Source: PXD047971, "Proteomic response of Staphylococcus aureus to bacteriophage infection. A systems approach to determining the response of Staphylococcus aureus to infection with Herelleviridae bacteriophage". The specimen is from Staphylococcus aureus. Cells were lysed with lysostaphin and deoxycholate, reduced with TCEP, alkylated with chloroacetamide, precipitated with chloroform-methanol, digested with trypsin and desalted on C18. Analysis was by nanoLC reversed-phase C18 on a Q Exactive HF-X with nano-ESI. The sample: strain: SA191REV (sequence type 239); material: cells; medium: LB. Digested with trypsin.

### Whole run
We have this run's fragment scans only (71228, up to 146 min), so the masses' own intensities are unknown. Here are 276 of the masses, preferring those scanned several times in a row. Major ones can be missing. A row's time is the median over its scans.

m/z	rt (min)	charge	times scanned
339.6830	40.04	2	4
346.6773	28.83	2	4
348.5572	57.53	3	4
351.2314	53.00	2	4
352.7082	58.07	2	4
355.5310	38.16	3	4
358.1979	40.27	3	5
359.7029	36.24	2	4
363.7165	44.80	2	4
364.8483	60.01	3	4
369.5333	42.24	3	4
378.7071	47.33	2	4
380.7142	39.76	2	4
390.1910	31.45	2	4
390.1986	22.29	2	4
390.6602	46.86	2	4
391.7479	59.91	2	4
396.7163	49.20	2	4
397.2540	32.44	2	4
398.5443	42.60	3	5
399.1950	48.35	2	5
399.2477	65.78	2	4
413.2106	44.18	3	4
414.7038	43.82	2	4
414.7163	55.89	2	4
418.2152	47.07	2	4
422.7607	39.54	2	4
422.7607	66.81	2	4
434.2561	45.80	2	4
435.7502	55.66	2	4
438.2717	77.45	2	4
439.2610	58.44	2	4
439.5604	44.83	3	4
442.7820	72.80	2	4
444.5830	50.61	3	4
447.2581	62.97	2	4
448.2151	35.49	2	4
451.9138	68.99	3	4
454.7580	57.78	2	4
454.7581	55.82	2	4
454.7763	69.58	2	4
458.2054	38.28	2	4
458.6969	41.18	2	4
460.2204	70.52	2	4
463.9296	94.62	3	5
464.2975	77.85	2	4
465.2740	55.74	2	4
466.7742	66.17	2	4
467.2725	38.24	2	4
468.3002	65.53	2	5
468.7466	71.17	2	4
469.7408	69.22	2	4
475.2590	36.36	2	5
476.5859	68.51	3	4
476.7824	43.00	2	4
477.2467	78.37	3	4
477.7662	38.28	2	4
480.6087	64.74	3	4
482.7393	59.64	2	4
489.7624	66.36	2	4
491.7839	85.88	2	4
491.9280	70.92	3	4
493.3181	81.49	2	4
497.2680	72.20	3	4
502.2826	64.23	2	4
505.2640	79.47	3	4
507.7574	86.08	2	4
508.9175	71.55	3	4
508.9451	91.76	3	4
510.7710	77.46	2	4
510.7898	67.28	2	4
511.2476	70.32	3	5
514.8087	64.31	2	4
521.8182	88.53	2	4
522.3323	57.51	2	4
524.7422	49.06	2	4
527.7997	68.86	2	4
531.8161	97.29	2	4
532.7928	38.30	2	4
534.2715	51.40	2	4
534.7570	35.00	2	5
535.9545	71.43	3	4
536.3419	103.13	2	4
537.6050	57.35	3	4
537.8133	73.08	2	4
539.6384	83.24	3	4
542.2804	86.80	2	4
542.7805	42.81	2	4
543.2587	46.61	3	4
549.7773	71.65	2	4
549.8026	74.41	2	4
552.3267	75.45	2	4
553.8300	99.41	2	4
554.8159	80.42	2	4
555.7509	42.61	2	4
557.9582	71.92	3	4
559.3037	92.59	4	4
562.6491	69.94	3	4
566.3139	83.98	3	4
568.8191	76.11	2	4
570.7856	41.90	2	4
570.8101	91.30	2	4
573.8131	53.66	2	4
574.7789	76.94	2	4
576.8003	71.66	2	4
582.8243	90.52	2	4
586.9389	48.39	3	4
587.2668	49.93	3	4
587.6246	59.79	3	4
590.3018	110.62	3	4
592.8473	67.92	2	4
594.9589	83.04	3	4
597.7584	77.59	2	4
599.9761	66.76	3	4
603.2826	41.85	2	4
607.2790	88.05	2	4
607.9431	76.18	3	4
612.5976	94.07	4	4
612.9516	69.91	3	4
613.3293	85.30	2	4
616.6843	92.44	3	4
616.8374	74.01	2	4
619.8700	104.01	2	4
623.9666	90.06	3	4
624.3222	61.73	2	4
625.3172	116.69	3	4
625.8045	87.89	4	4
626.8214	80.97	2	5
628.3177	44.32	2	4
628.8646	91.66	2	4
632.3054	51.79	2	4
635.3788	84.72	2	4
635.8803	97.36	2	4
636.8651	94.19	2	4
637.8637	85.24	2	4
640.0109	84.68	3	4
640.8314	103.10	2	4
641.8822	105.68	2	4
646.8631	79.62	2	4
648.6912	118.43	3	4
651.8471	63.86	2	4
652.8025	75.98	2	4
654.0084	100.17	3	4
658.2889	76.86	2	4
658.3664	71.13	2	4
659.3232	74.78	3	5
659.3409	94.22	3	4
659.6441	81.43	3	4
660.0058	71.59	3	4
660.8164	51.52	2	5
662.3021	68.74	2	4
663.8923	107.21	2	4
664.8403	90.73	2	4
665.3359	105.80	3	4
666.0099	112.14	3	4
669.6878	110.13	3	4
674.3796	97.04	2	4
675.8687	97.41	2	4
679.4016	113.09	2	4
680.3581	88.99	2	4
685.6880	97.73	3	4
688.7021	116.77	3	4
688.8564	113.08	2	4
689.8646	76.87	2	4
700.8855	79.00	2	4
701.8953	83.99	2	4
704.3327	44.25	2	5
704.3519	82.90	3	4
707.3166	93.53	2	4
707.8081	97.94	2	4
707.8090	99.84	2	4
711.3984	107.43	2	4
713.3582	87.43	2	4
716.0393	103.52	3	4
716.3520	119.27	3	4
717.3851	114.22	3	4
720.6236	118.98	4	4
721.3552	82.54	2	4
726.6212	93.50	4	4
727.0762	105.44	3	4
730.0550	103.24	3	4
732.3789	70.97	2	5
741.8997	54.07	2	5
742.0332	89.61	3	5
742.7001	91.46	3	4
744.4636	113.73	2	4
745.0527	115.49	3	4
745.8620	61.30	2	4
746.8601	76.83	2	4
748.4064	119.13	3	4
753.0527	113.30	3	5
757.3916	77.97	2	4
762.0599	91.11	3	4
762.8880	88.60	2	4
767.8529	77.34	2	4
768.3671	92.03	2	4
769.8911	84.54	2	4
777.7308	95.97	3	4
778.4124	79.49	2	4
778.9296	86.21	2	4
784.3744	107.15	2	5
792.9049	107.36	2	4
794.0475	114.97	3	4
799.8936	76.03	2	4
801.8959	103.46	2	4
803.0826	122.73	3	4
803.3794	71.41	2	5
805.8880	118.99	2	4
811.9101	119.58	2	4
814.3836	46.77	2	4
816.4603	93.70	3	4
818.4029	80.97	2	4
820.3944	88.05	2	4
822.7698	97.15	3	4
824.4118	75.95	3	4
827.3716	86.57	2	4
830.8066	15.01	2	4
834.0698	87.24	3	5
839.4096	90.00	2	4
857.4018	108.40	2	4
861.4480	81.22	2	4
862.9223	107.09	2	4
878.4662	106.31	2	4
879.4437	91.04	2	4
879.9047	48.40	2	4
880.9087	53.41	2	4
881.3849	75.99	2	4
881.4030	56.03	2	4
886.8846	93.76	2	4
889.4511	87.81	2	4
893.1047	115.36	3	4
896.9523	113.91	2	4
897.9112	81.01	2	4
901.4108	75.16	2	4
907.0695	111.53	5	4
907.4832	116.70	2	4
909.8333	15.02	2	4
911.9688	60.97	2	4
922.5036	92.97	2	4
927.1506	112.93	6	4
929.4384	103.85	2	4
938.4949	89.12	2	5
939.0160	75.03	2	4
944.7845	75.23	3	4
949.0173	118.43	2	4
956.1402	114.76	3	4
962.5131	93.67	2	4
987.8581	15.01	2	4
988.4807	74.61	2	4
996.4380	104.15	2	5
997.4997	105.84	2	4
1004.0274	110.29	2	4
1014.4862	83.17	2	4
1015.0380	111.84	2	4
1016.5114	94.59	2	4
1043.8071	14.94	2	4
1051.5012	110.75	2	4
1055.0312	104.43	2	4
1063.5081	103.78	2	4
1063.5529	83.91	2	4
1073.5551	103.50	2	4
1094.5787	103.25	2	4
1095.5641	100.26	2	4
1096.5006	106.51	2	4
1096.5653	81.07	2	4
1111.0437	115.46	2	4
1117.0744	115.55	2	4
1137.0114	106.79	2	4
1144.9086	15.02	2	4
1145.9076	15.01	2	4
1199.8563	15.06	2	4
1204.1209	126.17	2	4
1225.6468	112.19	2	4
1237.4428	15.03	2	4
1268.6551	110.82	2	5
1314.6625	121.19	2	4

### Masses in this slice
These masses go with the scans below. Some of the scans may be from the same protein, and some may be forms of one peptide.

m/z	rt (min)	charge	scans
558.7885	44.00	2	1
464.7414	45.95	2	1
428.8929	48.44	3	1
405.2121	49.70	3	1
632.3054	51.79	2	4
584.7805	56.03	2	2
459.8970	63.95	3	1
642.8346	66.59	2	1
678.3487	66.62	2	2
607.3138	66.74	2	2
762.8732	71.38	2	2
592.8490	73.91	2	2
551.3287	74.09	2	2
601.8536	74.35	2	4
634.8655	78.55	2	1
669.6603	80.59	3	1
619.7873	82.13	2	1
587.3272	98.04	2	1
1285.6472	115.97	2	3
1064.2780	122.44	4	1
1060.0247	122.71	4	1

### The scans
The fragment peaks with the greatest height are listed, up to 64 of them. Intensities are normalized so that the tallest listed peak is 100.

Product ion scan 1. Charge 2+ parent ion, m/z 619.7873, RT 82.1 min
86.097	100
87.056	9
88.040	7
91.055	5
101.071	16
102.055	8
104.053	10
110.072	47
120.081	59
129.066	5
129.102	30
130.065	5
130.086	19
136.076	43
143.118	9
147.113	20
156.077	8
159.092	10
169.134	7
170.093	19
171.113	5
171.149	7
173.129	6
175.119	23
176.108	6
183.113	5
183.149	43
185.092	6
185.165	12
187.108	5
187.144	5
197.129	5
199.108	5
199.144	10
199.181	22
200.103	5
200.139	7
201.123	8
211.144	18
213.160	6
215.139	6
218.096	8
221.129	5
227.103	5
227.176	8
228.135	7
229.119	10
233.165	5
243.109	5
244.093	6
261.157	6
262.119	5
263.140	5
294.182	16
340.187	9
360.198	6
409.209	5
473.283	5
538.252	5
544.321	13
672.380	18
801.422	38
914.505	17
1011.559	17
Labelled peaks:
m/z 86.097: L/I immonium
m/z 87.056: a1
m/z 88.040: D immonium
m/z 101.071: Q immonium
m/z 102.055: E immonium
m/z 104.053: M immonium
m/z 120.081: F immonium
m/z 129.102: y1-18
m/z 130.086: y1-17
m/z 147.113: y1
m/z 218.096: a2
m/z 294.182: y2
m/z 409.209: y3
m/z 538.252: y4
ID: NMQDLVEDFK
How sure: tentative, 50%
Alternative assignments: -
Source protein: Keratin, type II cytoskeletal 5 (KRT5, P13647, Homo sapiens) (or a close relative), a common contaminant, if the peptide is right

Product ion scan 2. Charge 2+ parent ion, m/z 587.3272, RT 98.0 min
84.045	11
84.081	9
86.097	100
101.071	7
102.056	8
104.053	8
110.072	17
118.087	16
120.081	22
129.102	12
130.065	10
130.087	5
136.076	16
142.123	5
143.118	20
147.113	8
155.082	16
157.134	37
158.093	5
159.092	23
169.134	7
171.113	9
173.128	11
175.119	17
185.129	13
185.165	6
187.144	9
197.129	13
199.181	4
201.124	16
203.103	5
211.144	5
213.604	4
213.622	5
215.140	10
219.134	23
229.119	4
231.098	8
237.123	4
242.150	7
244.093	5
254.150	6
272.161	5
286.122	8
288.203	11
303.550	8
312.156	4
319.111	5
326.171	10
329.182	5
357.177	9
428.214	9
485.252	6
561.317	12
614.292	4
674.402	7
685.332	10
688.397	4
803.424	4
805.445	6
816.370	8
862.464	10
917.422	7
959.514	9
Labelled peaks:
m/z 86.097: L/I immonium
m/z 104.053: M immonium
m/z 158.093: y1-17
m/z 175.119: y1
m/z 187.144: a2
m/z 197.129: b2-18
m/z 215.140: b2
m/z 286.122: int. PGM
m/z 561.317: y5
m/z 674.402: y6
m/z 805.445: y7
m/z 862.464: y8
m/z 959.514: y9
ID: ITPGMILAAMR
How sure: confident, 99%
Alternative assignments: -
Source protein: Dihydroxy-acid dehydratase (ilvD, P65156)

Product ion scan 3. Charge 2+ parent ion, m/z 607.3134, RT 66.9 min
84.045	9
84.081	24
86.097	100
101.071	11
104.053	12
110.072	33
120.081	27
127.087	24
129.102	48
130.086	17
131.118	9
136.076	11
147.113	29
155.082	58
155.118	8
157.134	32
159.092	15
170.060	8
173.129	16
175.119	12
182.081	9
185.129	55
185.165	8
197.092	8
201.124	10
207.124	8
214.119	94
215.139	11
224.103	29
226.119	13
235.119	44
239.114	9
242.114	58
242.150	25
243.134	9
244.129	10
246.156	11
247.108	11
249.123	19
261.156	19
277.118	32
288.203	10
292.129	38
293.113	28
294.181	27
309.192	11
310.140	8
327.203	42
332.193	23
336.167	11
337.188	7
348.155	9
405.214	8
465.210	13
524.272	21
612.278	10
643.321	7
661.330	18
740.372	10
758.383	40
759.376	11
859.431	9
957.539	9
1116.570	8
Labelled peaks:
m/z 84.045: E-18 immonium
m/z 84.081: K-17 immonium
m/z 86.097: L/I immonium
m/z 110.072: H immonium
m/z 120.081: F immonium
m/z 127.087: a2
m/z 129.102: y1-18
m/z 130.086: y1-17
m/z 147.113: y1
m/z 155.082: b2
m/z 173.129: int. SI-28
m/z 201.124: int. SI
m/z 207.124: int. PH-28
m/z 214.119: a3
m/z 215.139: int. IT
m/z 224.103: b3-18
m/z 235.119: int. PH
m/z 239.114: int. HT
m/z 242.114: b3
m/z 249.123: int. EF-28
m/z 277.118: int. EF
m/z 294.181: y2
m/z 336.167: int. TPH
m/z 337.188: b4-18
m/z 405.214: y3-18
m/z 465.210: int. PHTE
m/z 524.272: y4
m/z 612.278: int. PHTEF
m/z 643.321: y5-18
m/z 661.330: y5
m/z 740.372: y6-18
m/z 758.383: y6
m/z 859.431: y7
m/z 1116.570: y10
ID: PGSITPHTEFK
How sure: confident, 99%
Alternative assignments: -
Source protein: Elongation factor Tu (tuf, P64028)

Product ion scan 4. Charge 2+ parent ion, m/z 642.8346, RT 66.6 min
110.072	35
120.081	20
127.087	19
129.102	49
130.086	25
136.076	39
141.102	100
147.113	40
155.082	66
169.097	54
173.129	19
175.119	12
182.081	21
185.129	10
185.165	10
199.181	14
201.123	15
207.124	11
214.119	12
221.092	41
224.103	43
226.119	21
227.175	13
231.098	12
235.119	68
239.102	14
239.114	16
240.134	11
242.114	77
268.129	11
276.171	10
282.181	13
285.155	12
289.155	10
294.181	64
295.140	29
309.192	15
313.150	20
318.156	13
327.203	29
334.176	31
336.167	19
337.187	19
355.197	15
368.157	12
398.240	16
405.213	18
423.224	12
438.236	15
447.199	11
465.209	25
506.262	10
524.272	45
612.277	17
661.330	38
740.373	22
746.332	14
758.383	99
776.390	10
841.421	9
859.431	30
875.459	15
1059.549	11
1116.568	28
Against scan 3, the neutral mass is about 71.04 Da heavier. Shared peaks include that scan's y1, y2, y4, y5, y6, y7 and y10. Moved by the same mass: that scan's b2 to 226.119 (b3 here), b3 to 313.150 (b4 here).
Labelled peaks:
m/z 110.072: H immonium
m/z 120.081: F immonium
m/z 127.087: int. PG-28
m/z 129.102: y1-18
m/z 130.086: y1-17
m/z 141.102: a2
m/z 147.113: y1
m/z 155.082: int. PG
m/z 169.097: b2
m/z 173.129: int. SI-28
m/z 201.123: int. SI
m/z 207.124: int. PH-28
m/z 224.103: int. PGS-18
m/z 226.119: b3
m/z 231.098: int. TE
m/z 235.119: int. PH
m/z 239.114: int. HT
m/z 242.114: int. PGS
m/z 276.171: y2-18
m/z 285.155: a4
m/z 294.181: y2
m/z 295.140: b4-18
m/z 313.150: b4
m/z 318.156: int. TPH-18
m/z 336.167: int. TPH
m/z 355.197: int. PGSI
m/z 368.157: int. HTE
m/z 405.213: y3-18
m/z 423.224: y3
m/z 465.209: int. PHTE
m/z 506.262: y4-18
m/z 524.272: y4
m/z 612.277: int. PHTEF
m/z 661.330: y5
m/z 740.373: y6-18
m/z 758.383: y6
m/z 841.421: y7-18
m/z 859.431: y7
m/z 1059.549: y9
m/z 1116.568: y10
ID: APGSITPHTEFK
How sure: confident, 99%
Alternative assignments: -
Source protein: Elongation factor Tu (tuf, P64028)

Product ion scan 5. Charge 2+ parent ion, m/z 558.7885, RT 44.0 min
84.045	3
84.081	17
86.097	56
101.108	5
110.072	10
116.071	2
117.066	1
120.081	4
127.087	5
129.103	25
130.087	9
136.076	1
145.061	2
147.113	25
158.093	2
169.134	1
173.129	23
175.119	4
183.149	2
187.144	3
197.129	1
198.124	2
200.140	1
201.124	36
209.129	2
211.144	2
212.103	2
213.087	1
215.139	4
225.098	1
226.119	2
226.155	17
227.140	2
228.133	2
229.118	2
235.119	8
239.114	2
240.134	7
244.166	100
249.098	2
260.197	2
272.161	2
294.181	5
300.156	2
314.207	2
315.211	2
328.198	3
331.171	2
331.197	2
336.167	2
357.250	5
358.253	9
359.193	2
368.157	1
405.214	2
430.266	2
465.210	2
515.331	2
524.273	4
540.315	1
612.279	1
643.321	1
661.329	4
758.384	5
Compared with scan 3, the neutral mass is about 97.05 Da lighter. The peaks in common include that scan's y1, y2, y4, y5 and y6. Moved by the same mass: that scan's b3 to 145.061 (b2 here).
Labelled peaks:
m/z 84.045: E-18 immonium
m/z 84.081: K-17 immonium
m/z 86.097: L/I immonium
m/z 101.108: K immonium
m/z 110.072: H immonium
m/z 117.066: a2
m/z 120.081: F immonium
m/z 129.103: y1-18
m/z 130.087: y1-17
m/z 145.061: b2
m/z 147.113: y1
m/z 240.134: b3-18
m/z 294.181: y2
m/z 331.171: y5(2+)
m/z 331.197: a4
m/z 336.167: int. TPH
m/z 359.193: b4
m/z 368.157: int. HTE
m/z 405.214: y3-18
m/z 465.210: int. PHTE
m/z 524.273: y4
m/z 612.279: int. PHTEF
m/z 643.321: y5-18
m/z 661.329: y5
m/z 758.384: y6
ID: GSITPHTEFK
How sure: confident, 99%
Alternative assignments: -
Source protein: Elongation factor Tu (tuf, P64028)

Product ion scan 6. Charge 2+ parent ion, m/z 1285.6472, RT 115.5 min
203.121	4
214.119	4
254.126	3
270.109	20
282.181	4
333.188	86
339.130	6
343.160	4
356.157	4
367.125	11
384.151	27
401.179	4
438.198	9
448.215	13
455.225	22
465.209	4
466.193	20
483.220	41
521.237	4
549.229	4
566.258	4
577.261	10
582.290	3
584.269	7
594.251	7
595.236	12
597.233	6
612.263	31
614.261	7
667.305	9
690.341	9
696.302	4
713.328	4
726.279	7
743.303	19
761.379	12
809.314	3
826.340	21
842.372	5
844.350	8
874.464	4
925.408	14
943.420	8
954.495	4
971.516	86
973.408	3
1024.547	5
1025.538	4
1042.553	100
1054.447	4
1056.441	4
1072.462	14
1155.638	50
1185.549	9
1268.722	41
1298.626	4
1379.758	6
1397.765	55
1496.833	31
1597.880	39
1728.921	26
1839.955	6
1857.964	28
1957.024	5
Labelled peaks:
m/z 203.121: a2
m/z 214.119: int. NV
m/z 270.109: int. PGD
m/z 282.181: int. IAP
m/z 333.188: y3
m/z 343.160: int. NVE
m/z 384.151: int. PGDN
m/z 448.215: y4
m/z 483.220: int. PGDNV
m/z 577.261: y5
m/z 597.233: b6-17
m/z 612.263: int. PGDNVE
m/z 614.261: b6
m/z 690.341: y6
m/z 696.302: b7-17
m/z 713.328: b7
m/z 761.379: y7
m/z 842.372: b8
m/z 874.464: y8
m/z 954.495: y9-17
m/z 971.516: y9
m/z 973.408: b9
m/z 1024.547: y10-18
m/z 1042.553: y10
m/z 1056.441: b10-18
m/z 1155.638: y11
m/z 1268.722: y12
m/z 1379.758: y13-18
m/z 1397.765: y13
m/z 1496.833: y14
m/z 1597.880: y15
m/z 1728.921: y16
m/z 1839.955: y17-18
m/z 1857.964: y17
m/z 1957.024: y18
ID: VMPGDNVEMTVELIAPIAIEDGTR
How sure: confident, 99%
Alternative assignments: -
Source protein: Elongation factor Tu (tuf, P64028)

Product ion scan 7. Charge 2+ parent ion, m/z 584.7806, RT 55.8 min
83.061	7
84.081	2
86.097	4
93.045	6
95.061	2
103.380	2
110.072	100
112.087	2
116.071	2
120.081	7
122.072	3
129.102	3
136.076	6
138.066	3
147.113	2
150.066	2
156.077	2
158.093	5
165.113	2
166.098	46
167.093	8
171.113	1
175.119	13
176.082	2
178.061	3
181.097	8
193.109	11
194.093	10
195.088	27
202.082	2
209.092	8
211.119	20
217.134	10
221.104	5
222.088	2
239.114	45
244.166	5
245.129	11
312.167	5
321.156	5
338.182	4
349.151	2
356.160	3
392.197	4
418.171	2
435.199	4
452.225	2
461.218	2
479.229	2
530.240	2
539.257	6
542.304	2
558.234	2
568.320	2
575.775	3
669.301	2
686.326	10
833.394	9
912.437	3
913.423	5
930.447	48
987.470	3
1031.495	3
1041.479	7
Labelled peaks:
m/z 110.072: H immonium
m/z 112.087: R-17 immonium
m/z 120.081: F immonium
m/z 136.076: Y immonium
m/z 158.093: y1-17
m/z 175.119: y1
m/z 202.082: int. SN
m/z 211.119: a2
m/z 217.134: int. PF-28
m/z 221.104: b2-18
m/z 239.114: b2
m/z 245.129: int. PF
m/z 321.156: y2-17
m/z 338.182: y2
m/z 349.151: int. FSN
m/z 392.197: int. PFF
m/z 435.199: y3-17
m/z 452.225: y3
m/z 479.229: int. PFFS
m/z 539.257: y4
m/z 575.775: prec-18(2+)
m/z 669.301: y5-17
m/z 686.326: y5
m/z 833.394: y6
m/z 912.437: y7-18
m/z 913.423: y7-17
m/z 930.447: y7
m/z 1031.495: y8
ID: HTPFFSNYR
How sure: confident, 99%
Alternative assignments: -
Source protein: Elongation factor Tu (tuf, P64028)

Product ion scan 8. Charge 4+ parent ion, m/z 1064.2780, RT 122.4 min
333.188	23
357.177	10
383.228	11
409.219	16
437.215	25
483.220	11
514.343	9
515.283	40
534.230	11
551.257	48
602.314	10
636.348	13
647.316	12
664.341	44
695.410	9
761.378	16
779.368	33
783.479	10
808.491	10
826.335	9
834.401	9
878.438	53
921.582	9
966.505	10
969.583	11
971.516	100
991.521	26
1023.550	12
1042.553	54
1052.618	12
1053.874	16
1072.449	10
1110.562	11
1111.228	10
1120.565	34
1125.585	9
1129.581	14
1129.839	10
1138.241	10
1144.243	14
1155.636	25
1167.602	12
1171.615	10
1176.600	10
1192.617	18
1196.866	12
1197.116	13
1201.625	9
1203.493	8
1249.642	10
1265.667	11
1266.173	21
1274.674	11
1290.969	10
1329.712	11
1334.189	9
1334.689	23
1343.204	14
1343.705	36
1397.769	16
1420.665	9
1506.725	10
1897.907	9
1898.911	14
Labelled peaks:
m/z 333.188: y3
m/z 483.220: int. PGDNV
m/z 761.378: y7
m/z 834.401: b16(2+)
m/z 971.516: y9
m/z 1023.550: b10
m/z 1042.553: y10
m/z 1155.636: y11
m/z 1249.642: b12
m/z 1397.769: y13
m/z 1897.907: b18
m/z 1898.911: b18+i
ID: TTDVTGVVHLPEGTEMVMPGDNVEM(+15.99)TVELIAPIAIEDGTR via the M+1 peak
How sure: leaning, 65%
Alternative assignments: TTDVTGVVHLPEGTEMVM(+15.99)PGDNVEMTVELIAPIAIEDGTR via the M+1 peak, doubtful, 10%
Positional isomers that this scan does not fully resolve.
Source protein: Elongation factor Tu (tuf, P64028), if the peptide is right

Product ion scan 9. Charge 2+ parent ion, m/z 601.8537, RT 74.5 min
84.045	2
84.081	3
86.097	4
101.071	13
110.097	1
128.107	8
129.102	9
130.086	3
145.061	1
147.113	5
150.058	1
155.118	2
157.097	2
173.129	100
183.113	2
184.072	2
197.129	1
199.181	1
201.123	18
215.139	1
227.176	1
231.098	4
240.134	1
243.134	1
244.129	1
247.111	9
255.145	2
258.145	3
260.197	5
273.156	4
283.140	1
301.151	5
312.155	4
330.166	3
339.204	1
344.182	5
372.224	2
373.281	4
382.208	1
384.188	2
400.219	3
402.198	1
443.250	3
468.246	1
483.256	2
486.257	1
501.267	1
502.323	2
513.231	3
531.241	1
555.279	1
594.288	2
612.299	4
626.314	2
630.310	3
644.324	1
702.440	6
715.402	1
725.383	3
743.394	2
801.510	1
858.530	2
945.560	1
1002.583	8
Labelled peaks:
m/z 84.045: E-18 immonium
m/z 84.081: K-17 immonium
m/z 86.097: L/I immonium
m/z 129.102: y1-18
m/z 130.086: y1-17
m/z 145.061: int. GS
m/z 147.113: y1
m/z 157.097: int. VG
m/z 173.129: a2
m/z 183.113: b2-18
m/z 199.181: int. II-28
m/z 201.123: b2
m/z 215.139: int. EI-28
m/z 227.176: int. II
m/z 231.098: int. TE
m/z 240.134: b3-18
m/z 243.134: int. EI
m/z 244.129: int. VGS
m/z 258.145: b3
m/z 260.197: y2
m/z 301.151: int. VGSG
m/z 312.155: int. VTE-18
m/z 330.166: int. VTE
m/z 344.182: int. TEI
m/z 373.281: y3
m/z 384.188: b5-18
m/z 402.198: b5
m/z 443.250: int. VTEI
m/z 483.256: b6-18
m/z 501.267: b6
m/z 502.323: y4
m/z 702.440: y6
m/z 801.510: y7
m/z 858.530: y8
m/z 945.560: y9
m/z 1002.583: y10
ID: TVGSGVVTEIIK
How sure: confident, 99%
Alternative assignments: -
Source protein: Elongation factor Tu (tuf, P64028)

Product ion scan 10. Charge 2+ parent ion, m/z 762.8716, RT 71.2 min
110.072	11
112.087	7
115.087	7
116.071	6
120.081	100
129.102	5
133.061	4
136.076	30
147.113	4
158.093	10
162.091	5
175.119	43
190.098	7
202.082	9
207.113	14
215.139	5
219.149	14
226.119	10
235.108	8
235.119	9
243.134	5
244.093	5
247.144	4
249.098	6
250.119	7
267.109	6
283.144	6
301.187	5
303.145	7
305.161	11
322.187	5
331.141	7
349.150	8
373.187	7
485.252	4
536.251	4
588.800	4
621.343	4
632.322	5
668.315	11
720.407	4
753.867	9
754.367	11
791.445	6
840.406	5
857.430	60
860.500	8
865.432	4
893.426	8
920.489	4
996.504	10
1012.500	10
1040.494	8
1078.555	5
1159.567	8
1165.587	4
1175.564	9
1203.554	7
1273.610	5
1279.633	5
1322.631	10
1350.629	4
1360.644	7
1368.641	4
Labelled peaks:
m/z 112.087: R-17 immonium
m/z 120.081: F immonium
m/z 136.076: Y immonium
m/z 158.093: y1-17
m/z 175.119: y1
m/z 202.082: int. SN
m/z 207.113: a2
m/z 226.119: int. PQ
m/z 235.108: b2
m/z 305.161: y2-17
m/z 322.187: y2
m/z 331.141: b3-18
m/z 349.150: b3
m/z 373.187: int. PQF
m/z 485.252: y3
m/z 536.251: int. PQFY
m/z 588.800: y8(2+)
m/z 632.322: y4
m/z 668.315: b5
m/z 753.867: prec-18(2+)
m/z 754.367: prec-17(2+)
m/z 840.406: y6-17
m/z 857.430: y6
m/z 865.432: a7
m/z 893.426: b7
m/z 996.504: y7-17
m/z 1012.500: a8
m/z 1040.494: b8
m/z 1159.567: y8-17
m/z 1175.564: a9
m/z 1203.554: b9
m/z 1273.610: y9-17
m/z 1322.631: a10
m/z 1350.629: b10
m/z 1360.644: y10-17
ID: FSNYRPQFYFR
How sure: confident, 99%
Alternative assignments: -
Source protein: Elongation factor Tu (tuf, P64028)

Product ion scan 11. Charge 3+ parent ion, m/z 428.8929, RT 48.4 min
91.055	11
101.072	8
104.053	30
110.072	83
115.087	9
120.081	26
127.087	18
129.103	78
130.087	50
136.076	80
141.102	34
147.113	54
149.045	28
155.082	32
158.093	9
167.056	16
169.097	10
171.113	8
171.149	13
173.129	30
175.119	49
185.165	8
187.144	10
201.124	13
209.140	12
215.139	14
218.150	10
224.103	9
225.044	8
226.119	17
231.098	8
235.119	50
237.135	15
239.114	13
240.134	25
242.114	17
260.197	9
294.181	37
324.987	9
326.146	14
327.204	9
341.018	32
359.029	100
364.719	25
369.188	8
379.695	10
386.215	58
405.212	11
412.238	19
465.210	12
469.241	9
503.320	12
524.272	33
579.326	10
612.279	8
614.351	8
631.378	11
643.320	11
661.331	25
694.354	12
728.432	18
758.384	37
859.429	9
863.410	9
Same neutral mass as scan 4, in a different charge state, but 18 min earlier. The peaks in common include scan 4's b2, b3, y1, y2, y4, y5, y6 and y7.
Labelled peaks:
m/z 110.072: H immonium
m/z 120.081: F immonium
m/z 129.103: y1-18
m/z 130.087: y1-17
m/z 141.102: a2
m/z 147.113: y1
m/z 169.097: b2
m/z 224.103: int. PGS-18
m/z 226.119: b3
m/z 242.114: int. PGS
m/z 294.181: y2
m/z 379.695: y6(2+)
m/z 405.212: y3-18
m/z 465.210: int. PHTE
m/z 524.272: y4
m/z 612.279: int. PHTEF
m/z 643.320: y5-18
m/z 661.331: y5
m/z 758.384: y6
m/z 859.429: y7
ID: APGSITPHTEFK
How sure: confident, 99%
Alternative assignments: -
Source protein: Elongation factor Tu (tuf, P64028)

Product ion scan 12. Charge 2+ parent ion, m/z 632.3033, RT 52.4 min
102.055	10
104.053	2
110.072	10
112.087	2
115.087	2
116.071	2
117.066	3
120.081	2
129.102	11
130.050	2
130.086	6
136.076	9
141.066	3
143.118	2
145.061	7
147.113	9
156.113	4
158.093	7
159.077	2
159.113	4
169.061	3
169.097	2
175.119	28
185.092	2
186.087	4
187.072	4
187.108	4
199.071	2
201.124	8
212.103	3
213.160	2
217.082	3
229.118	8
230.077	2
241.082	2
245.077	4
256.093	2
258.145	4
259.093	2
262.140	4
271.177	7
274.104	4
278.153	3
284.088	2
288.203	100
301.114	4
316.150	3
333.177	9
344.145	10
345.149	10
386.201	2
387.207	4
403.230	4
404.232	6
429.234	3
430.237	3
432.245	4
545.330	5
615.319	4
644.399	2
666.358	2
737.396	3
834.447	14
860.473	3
Labelled peaks:
m/z 102.055: E immonium
m/z 112.087: R-17 immonium
m/z 136.076: Y immonium
m/z 158.093: a2
m/z 169.061: b2-17
m/z 175.119: y1
m/z 186.087: b2
m/z 284.088: b3-17
m/z 301.114: b3
m/z 666.358: y5
m/z 737.396: y6
m/z 834.447: y7
ID: ANDEPAYNLTR
How sure: confident, 99%
Alternative assignments: -
Source protein: Cytochrome d ubiquinol oxidase subunit II (NCTC5664_02517, A0A380E0P8)

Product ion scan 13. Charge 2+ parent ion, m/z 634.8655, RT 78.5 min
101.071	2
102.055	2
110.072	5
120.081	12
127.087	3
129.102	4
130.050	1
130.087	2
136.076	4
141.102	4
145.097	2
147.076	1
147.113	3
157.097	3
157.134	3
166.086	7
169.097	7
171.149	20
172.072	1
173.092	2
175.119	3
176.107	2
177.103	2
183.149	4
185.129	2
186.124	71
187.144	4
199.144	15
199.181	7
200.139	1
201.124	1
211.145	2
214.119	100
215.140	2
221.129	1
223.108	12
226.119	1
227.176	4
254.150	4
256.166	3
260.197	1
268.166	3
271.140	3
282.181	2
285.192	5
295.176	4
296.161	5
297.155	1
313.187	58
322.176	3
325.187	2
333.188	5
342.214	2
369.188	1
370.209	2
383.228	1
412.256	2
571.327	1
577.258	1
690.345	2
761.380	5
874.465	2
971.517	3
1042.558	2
Relative to scan 6, this peptide measures about 1301.56 Da lighter. Recurring here: scan 6's y3, y5, y6, y7, y8, y9 and y10.
Labelled peaks:
m/z 102.055: E immonium
m/z 175.119: y1
m/z 199.181: a2
m/z 227.176: b2
m/z 333.188: y3
m/z 577.258: y5
m/z 690.345: y6
m/z 761.380: y7
m/z 874.465: y8
m/z 971.517: y9
m/z 1042.558: y10
ID: LIAPIAIEDGTR
How sure: fairly confident, 90%
Alternative assignments: -
Source protein: Elongation factor Tu (tuf, P64028)

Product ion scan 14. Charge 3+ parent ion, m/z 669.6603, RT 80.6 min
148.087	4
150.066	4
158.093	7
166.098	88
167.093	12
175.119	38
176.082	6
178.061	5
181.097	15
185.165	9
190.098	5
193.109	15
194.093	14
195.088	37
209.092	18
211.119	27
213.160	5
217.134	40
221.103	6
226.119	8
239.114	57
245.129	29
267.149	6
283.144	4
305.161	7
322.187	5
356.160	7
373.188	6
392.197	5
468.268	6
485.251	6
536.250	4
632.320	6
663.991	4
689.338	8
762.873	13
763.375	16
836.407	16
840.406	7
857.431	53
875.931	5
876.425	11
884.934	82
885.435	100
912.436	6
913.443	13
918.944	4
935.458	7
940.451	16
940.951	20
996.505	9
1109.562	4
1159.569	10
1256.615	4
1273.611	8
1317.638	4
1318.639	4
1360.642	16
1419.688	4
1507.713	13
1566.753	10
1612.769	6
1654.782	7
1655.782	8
Compared with scan 10, this peptide measures about 482.23 Da heavier. Recurring here: scan 10's y1, y2, y3, y4 and y6.
Labelled peaks:
m/z 158.093: y1-17
m/z 175.119: y1
m/z 211.119: a2
m/z 217.134: int. PF-28
m/z 221.103: b2-18
m/z 226.119: int. PQ
m/z 239.114: b2
m/z 245.129: int. PF
m/z 305.161: y2-17
m/z 322.187: y2
m/z 373.188: int. PQF
m/z 392.197: int. PFF
m/z 485.251: y3
m/z 536.250: int. PQFY
m/z 632.320: y4
m/z 663.991: prec-17(3+)
m/z 689.338: y10(2+)
m/z 762.873: y11(2+)
m/z 763.375: y11(2+)+i
m/z 836.407: y12(2+)
m/z 840.406: y6-17
m/z 857.431: y6
m/z 875.931: y13-18(2+)
m/z 876.425: y13-17(2+)
m/z 884.934: y13(2+)
m/z 885.435: y13(2+)+i
m/z 935.458: y14(2+)
m/z 996.505: y7-17
m/z 1159.569: y8-17
m/z 1273.611: y9-17
m/z 1360.642: y10-17
m/z 1507.713: y11-17
m/z 1654.782: y12-17
m/z 1655.782: y12-17+i
ID: HTPFFSNYRPQFYFR
How sure: confident, 99%
Alternative assignments: -
Source protein: Elongation factor Tu (tuf, P64028)

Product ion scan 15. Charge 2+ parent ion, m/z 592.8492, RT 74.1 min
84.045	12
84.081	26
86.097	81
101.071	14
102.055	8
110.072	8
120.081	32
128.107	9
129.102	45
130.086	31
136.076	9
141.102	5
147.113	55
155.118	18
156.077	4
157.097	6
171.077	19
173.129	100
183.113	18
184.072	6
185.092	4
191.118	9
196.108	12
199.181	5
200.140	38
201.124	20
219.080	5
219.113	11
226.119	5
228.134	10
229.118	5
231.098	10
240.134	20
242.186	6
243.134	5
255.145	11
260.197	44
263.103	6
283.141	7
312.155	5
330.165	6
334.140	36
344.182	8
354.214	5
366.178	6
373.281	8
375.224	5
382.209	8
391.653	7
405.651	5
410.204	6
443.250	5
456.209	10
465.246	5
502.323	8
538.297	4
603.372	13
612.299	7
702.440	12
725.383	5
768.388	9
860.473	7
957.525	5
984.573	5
Compared with scan 9, the neutral mass is about 18.01 Da lighter. Shared peaks include scan 9's b2, y1, y2, y3, y4 and y6. Moved by the same mass: that scan's y10 to 984.573.
Labelled peaks:
m/z 84.045: E-18 immonium
m/z 84.081: K-17 immonium
m/z 86.097: L/I immonium
m/z 102.055: E immonium
m/z 129.102: y1-18
m/z 130.086: y1-17
m/z 147.113: y1
m/z 157.097: int. VG
m/z 173.129: a2
m/z 183.113: b2-18
m/z 184.072: int. GS(-18.01)G
m/z 201.124: b2
m/z 226.119: int. VGS(-18.01)
m/z 231.098: int. TE
m/z 240.134: b3-18
m/z 242.186: y2-18
m/z 243.134: int. EI
m/z 260.197: y2
m/z 283.141: int. VGS(-18.01)G
m/z 312.155: int. VTE-18
m/z 330.165: int. VTE
m/z 344.182: int. TEI
m/z 366.178: b5-18
m/z 373.281: y3
m/z 443.250: int. VTEI
m/z 465.246: b6-18
m/z 502.323: y4
m/z 603.372: y5
m/z 702.440: y6
m/z 984.573: y10
ID: TVGS(-18.01)GVVTEIIK
How sure: tentative, 50%
Alternative assignments: T(-18.01)VGSGVVTEIIK, doubtful, 25%
Positional isomers that this scan does not fully resolve.
Source protein: Elongation factor Tu (tuf, P64028), if the peptide is right

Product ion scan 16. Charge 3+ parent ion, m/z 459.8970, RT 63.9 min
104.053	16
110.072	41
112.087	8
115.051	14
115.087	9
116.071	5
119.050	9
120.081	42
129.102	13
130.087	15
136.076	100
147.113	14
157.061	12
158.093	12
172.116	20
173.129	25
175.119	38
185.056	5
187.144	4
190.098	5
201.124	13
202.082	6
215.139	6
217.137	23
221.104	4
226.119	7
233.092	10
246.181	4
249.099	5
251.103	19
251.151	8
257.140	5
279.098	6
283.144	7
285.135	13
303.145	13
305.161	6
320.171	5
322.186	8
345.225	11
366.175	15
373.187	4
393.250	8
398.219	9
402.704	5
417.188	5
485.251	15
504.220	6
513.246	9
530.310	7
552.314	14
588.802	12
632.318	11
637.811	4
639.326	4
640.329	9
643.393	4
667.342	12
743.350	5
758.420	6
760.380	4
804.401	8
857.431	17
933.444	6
Against scan 10, this peptide measures about 147.06 Da lighter. The peaks in common include that scan's y1, y2, y3, y4, y6 and y8(2+).
Labelled peaks:
m/z 112.087: R-17 immonium
m/z 120.081: F immonium
m/z 136.076: Y immonium
m/z 158.093: y1-17
m/z 175.119: y1
m/z 185.056: b2-17
m/z 202.082: b2
m/z 305.161: y2-17
m/z 322.186: y2
m/z 373.187: int. PQF
m/z 485.251: y3
m/z 504.220: b4-17
m/z 588.802: y8(2+)
m/z 632.318: y4
m/z 743.350: y5-17
m/z 760.380: y5
m/z 857.431: y6
ID: SNYRPQFYFR
How sure: confident, 99%
Alternative assignments: -
Source protein: Elongation factor Tu (tuf, P64028)

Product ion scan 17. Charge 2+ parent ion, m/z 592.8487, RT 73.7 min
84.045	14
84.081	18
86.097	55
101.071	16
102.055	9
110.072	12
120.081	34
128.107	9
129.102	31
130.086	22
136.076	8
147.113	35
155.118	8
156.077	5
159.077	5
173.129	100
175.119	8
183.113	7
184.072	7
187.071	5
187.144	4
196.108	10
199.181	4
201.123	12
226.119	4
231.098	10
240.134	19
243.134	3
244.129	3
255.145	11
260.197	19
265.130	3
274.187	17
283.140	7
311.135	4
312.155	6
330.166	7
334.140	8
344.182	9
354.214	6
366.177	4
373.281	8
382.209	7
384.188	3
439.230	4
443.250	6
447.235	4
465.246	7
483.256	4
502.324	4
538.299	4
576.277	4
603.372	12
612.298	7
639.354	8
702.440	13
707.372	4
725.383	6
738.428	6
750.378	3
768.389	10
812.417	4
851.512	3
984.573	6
Labelled peaks:
m/z 84.045: E-18 immonium
m/z 84.081: K-17 immonium
m/z 86.097: L/I immonium
m/z 102.055: E immonium
m/z 129.102: y1-18
m/z 130.086: y1-17
m/z 147.113: y1
m/z 173.129: a2
m/z 183.113: b2-18
m/z 184.072: int. GS(-18.01)G
m/z 201.123: b2
m/z 226.119: int. VGS(-18.01)
m/z 231.098: int. TE
m/z 240.134: b3-18
m/z 243.134: int. EI
m/z 260.197: y2
m/z 283.140: int. VGS(-18.01)G
m/z 312.155: int. VTE-18
m/z 330.166: int. VTE
m/z 344.182: int. TEI
m/z 366.177: b5-18
m/z 373.281: y3
m/z 384.188: b5
m/z 443.250: int. VTEI
m/z 465.246: b6-18
m/z 483.256: b6
m/z 502.324: y4
m/z 603.372: y5
m/z 702.440: y6
m/z 812.417: b9
m/z 984.573: y10
ID: TVGS(-18.01)GVVTEIIK
How sure: tentative, 40%
Alternative assignments: T(-18.01)VGSGVVTEIIK, doubtful, 35%
Positional isomers that this scan does not fully resolve.
Source protein: Elongation factor Tu (tuf, P64028), if the peptide is right

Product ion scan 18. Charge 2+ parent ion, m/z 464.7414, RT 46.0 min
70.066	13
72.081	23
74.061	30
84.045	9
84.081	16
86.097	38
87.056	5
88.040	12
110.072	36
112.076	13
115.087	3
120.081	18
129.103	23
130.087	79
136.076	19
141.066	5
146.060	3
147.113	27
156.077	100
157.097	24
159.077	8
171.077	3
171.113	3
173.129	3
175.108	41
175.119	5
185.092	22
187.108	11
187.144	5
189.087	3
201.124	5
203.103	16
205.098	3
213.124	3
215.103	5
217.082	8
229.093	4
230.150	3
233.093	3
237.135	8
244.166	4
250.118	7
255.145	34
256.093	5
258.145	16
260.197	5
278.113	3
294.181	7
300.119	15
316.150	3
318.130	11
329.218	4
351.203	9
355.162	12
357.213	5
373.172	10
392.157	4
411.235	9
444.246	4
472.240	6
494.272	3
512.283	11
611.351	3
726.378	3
Labelled peaks:
m/z 72.081: V immonium
m/z 74.061: a1
m/z 88.040: D immonium
m/z 110.072: H immonium
m/z 129.103: int. GV-28
m/z 141.066: int. TG-18
m/z 156.077: y1
m/z 157.097: int. GV
m/z 159.077: int. TG
m/z 173.129: int. VT-28
m/z 175.108: a2
m/z 185.092: b2-18
m/z 187.108: int. DV-28
m/z 189.087: int. TD-28
m/z 201.124: int. VT
m/z 203.103: b2
m/z 215.103: int. DV
m/z 217.082: int. TD
m/z 237.135: y2-18
m/z 255.145: y2
m/z 258.145: int. VTG
m/z 300.119: b3-18
m/z 316.150: int. TDV
m/z 318.130: b3
m/z 357.213: int. VTGV
m/z 373.172: int. DVTG
m/z 411.235: y4
m/z 494.272: y5-18
m/z 512.283: y5
m/z 611.351: y6
m/z 726.378: y7
ID: TTDVTGVVH
How sure: confident, 99%
Alternative assignments: -
Source protein: Elongation factor Tu (tuf, P64028)

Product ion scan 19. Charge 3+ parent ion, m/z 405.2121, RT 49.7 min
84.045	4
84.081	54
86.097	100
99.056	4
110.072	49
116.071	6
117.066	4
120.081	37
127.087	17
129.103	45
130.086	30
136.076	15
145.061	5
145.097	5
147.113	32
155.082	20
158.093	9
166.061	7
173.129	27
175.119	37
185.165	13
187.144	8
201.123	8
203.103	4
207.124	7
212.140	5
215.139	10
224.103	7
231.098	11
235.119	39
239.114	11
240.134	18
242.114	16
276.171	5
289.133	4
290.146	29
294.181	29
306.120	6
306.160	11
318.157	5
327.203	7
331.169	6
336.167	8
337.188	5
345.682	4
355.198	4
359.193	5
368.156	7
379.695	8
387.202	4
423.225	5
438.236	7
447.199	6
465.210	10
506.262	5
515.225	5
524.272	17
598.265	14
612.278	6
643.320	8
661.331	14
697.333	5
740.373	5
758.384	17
The same neutral mass as scan 3, in a different charge state, but 17 min earlier. Recurring here: that scan's b2, b3, y1, y2, y4, y5 and y6.
Labelled peaks:
m/z 84.045: E-18 immonium
m/z 84.081: K-17 immonium
m/z 86.097: L/I immonium
m/z 110.072: H immonium
m/z 117.066: int. GS-28
m/z 120.081: F immonium
m/z 127.087: a2
m/z 129.103: y1-18
m/z 130.086: y1-17
m/z 145.061: int. GS
m/z 147.113: y1
m/z 155.082: b2
m/z 173.129: int. SI-28
m/z 187.144: int. IT-28
m/z 201.123: int. SI
m/z 203.103: int. TE-28
m/z 207.124: int. PH-28
m/z 215.139: int. IT
m/z 224.103: b3-18
m/z 231.098: int. TE
m/z 235.119: int. PH
m/z 239.114: int. HT
m/z 242.114: b3
m/z 276.171: y2-18
m/z 294.181: y2
m/z 318.157: int. TPH-18
m/z 327.203: a4
m/z 331.169: y5(2+)
m/z 336.167: int. TPH
m/z 337.188: b4-18
m/z 345.682: b7(2+)
m/z 355.198: b4
m/z 359.193: int. GSIT
m/z 368.156: int. HTE
m/z 379.695: y6(2+)
m/z 387.202: b8-18(2+)
m/z 423.225: y3
m/z 438.236: b5-18
m/z 465.210: int. PHTE
m/z 506.262: y4-18
m/z 515.225: int. HTEF
m/z 524.272: y4
m/z 612.278: int. PHTEF
m/z 643.320: y5-18
m/z 661.331: y5
m/z 740.373: y6-18
m/z 758.384: y6
ID: PGSITPHTEFK
How sure: confident, 99%
Alternative assignments: -
Source protein: Elongation factor Tu (tuf, P64028)

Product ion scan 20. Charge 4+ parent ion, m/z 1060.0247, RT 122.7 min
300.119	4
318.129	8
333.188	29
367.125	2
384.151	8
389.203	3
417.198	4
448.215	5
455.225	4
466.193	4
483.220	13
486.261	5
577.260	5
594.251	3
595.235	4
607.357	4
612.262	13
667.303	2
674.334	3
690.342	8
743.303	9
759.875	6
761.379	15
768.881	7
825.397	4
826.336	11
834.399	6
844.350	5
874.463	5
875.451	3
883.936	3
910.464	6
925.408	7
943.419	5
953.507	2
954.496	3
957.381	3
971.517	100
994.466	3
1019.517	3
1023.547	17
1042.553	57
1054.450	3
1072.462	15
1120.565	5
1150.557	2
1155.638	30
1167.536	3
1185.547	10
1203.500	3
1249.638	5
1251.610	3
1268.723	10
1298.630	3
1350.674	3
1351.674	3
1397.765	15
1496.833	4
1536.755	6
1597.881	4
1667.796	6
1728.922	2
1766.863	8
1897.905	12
Against scan 6, this peptide measures about 1666.79 Da heavier. Recurring here: that scan's y9, y10, y11, y12, y13, y14, y15 and y16.
Labelled peaks:
m/z 300.119: b3-18
m/z 318.129: b3
m/z 333.188: y3
m/z 384.151: int. PGDN
m/z 389.203: a4
m/z 417.198: b4
m/z 448.215: y4
m/z 483.220: int. PGDNV
m/z 486.261: y9(2+)
m/z 577.260: y5
m/z 612.262: int. PGDNVE
m/z 674.334: b7
m/z 690.342: y6
m/z 759.875: b15-18(2+)
m/z 761.379: y7
m/z 768.881: b15(2+)
m/z 825.397: b16-18(2+)
m/z 834.399: b16(2+)
m/z 874.463: y8
m/z 883.936: b17(2+)
m/z 910.464: b9
m/z 953.507: y9-18
m/z 954.496: y9-17
m/z 971.517: y9
m/z 1023.547: b10
m/z 1042.553: y10
m/z 1155.638: y11
m/z 1249.638: b12
m/z 1268.723: y12
m/z 1397.765: y13
m/z 1496.833: y14
m/z 1536.755: b15
m/z 1597.881: y15
m/z 1667.796: b16
m/z 1728.922: y16
m/z 1766.863: b17
m/z 1897.905: b18
ID: TTDVTGVVHLPEGTEMVMPGDNVEMTVELIAPIAIEDGTR
How sure: confident, 99%
Alternative assignments: -
Source protein: Elongation factor Tu (tuf, P64028)

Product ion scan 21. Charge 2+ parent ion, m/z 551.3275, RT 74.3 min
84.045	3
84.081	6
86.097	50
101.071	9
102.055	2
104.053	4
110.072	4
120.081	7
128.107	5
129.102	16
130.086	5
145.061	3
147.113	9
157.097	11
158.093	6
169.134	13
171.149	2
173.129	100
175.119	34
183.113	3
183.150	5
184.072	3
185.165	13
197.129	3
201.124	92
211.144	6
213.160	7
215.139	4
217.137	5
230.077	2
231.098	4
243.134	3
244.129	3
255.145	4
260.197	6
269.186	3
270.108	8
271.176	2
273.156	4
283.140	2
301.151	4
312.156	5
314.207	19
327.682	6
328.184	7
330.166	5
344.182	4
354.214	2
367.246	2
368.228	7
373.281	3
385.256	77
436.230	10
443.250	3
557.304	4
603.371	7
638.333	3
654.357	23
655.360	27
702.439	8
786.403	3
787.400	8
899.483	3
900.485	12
Relative to scan 9, the neutral mass is about 101.05 Da lighter. Recurring here: scan 9's y1, y2, y3 and y6. Shifted by that mass: that scan's b3 to 157.097 (b2 here), b5 to 301.151 (b4 here).
Labelled peaks:
m/z 84.045: E-18 immonium
m/z 84.081: K-17 immonium
m/z 86.097: L/I immonium
m/z 102.055: E immonium
m/z 129.102: a2
m/z 130.086: y1-17
m/z 147.113: y1
m/z 157.097: b2
m/z 244.129: b3
m/z 260.197: y2
m/z 273.156: a4
m/z 283.140: b4-18
m/z 301.151: b4
m/z 373.281: y3
m/z 603.371: y5
m/z 702.439: y6
ID: VGSGVVTEIIK
How sure: fairly confident, 95%
Alternative assignments: -
Source protein: Elongation factor Tu (tuf, P64028)

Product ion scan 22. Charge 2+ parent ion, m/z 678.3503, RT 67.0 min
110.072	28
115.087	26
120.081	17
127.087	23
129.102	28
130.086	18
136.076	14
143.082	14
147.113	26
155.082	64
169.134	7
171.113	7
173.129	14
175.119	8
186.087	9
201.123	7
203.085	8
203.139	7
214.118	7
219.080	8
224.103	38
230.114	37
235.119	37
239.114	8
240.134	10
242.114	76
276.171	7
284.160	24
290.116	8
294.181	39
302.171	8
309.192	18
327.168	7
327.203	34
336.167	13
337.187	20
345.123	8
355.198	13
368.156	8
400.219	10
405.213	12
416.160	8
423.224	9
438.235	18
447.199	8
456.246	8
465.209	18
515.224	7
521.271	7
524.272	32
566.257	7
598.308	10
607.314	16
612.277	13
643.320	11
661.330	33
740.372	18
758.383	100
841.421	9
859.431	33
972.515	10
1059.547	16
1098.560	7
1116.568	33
Compared with scan 11, this peptide measures about 71.03 Da heavier. Recurring here: scan 11's y1, y2, y4, y5, y6 and y7.
Labelled peaks:
m/z 110.072: H immonium
m/z 115.087: a2
m/z 120.081: F immonium
m/z 127.087: int. PG-28
m/z 129.102: y1-18
m/z 130.086: y1-17
m/z 143.082: b2
m/z 147.113: y1
m/z 155.082: int. PG
m/z 173.129: int. SI-28
m/z 201.123: int. SI
m/z 224.103: int. PGS-18
m/z 235.119: int. PH
m/z 239.114: int. HT
m/z 240.134: b3
m/z 242.114: int. PGS
m/z 276.171: y2-18
m/z 284.160: int. SIT-18
m/z 294.181: y2
m/z 302.171: int. SIT
m/z 336.167: int. TPH
m/z 355.198: int. PGSI
m/z 368.156: int. HTE
m/z 405.213: y3-18
m/z 423.224: y3
m/z 456.246: int. PGSIT
m/z 465.209: int. PHTE
m/z 515.224: int. HTEF
m/z 521.271: y9-18(2+)
m/z 524.272: y4
m/z 607.314: y11(2+)
m/z 612.277: int. PHTEF
m/z 643.320: y5-18
m/z 661.330: y5
m/z 740.372: y6-18
m/z 758.383: y6
m/z 841.421: y7-18
m/z 859.431: y7
m/z 972.515: y8
m/z 1059.547: y9
m/z 1098.560: y10-18
m/z 1116.568: y10
ID: AAPGSITPHTEFK
How sure: confident, 99%
Alternative assignments: -
Source protein: Elongation factor Tu (tuf, P64028)

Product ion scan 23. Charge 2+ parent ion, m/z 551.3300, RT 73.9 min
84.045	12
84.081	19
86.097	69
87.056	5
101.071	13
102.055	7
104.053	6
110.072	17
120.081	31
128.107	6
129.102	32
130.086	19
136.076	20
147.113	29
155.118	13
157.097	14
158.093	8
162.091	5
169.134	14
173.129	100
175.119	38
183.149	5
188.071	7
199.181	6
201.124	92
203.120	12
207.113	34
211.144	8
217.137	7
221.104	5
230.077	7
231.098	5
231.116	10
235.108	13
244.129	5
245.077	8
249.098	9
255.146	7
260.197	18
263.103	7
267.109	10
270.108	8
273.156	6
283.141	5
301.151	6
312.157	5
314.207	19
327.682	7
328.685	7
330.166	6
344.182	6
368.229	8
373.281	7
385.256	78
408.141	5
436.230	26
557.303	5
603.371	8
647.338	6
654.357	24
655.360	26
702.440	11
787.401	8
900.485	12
Same precursor as scan 21 and at about the same time. The peaks in common include that scan's b2, b3, b4, y1, y2, y3, y5 and y6.
Labelled peaks:
m/z 84.045: E-18 immonium
m/z 84.081: K-17 immonium
m/z 86.097: L/I immonium
m/z 102.055: E immonium
m/z 129.102: a2
m/z 130.086: y1-17
m/z 147.113: y1
m/z 157.097: b2
m/z 244.129: b3
m/z 260.197: y2
m/z 273.156: a4
m/z 283.141: b4-18
m/z 301.151: b4
m/z 312.157: int. VTE-18
m/z 330.166: int. VTE
m/z 344.182: int. TEI
m/z 373.281: y3
m/z 603.371: y5
m/z 702.440: y6
ID: VGSGVVTEIIK
How sure: confident, 98%
Alternative assignments: -
Source protein: Elongation factor Tu (tuf, P64028)

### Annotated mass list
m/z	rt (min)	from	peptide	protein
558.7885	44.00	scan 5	GSITPHTEFK	tuf
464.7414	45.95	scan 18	TTDVTGVVH	tuf
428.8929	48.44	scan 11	APGSITPHTEFK	tuf
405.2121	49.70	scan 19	PGSITPHTEFK	tuf
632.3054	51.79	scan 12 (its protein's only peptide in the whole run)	ANDEPAYNLTR	Cytochrome d ubiquinol oxidase subunit II (A0A380E0P8) (rests on one peptide)
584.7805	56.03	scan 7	HTPFFSNYR	tuf
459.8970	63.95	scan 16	SNYRPQFYFR	tuf
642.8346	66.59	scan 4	APGSITPHTEFK	tuf
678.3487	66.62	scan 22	AAPGSITPHTEFK	tuf
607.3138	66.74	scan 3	PGSITPHTEFK	tuf
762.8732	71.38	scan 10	FSNYRPQFYFR	tuf
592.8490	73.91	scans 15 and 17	TVGS(-18.01)GVVTEIIK (uncertain)	tuf, if the peptide is right
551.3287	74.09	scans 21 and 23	VGSGVVTEIIK	tuf
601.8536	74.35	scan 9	TVGSGVVTEIIK	tuf
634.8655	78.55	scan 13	LIAPIAIEDGTR	tuf
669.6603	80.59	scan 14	HTPFFSNYRPQFYFR	tuf
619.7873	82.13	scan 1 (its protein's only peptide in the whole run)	NMQDLVEDFK (uncertain)	KRT5 of Homo sapiens (or a close relative), a contaminant, if the peptide is right (rests on one peptide)
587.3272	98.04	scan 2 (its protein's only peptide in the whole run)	ITPGMILAAMR	ilvD (rests on one peptide)
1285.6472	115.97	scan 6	VMPGDNVEMTVELIAPIAIEDGTR	tuf
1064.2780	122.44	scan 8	TTDVTGVVHLPEGTEMVMPGDNVEM(+15.99)TVELIAPIAIEDGTR via the M+1 peak (uncertain)	tuf, if the peptide is right
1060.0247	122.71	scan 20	TTDVTGVVHLPEGTEMVMPGDNVEMTVELIAPIAIEDGTR	tuf

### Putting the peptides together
- Scans 3, 4, 5, 6, 7, 9, 10, 11, 13, 14, 16, 18, 19, 20, 21, 22 and 23: 14 peptides of Elongation factor Tu (tuf, P64028). These scans cover residues 294-306, 320-374 and 383-394 of its 394 residues. Scans 8, 15 and 17 may belong here too.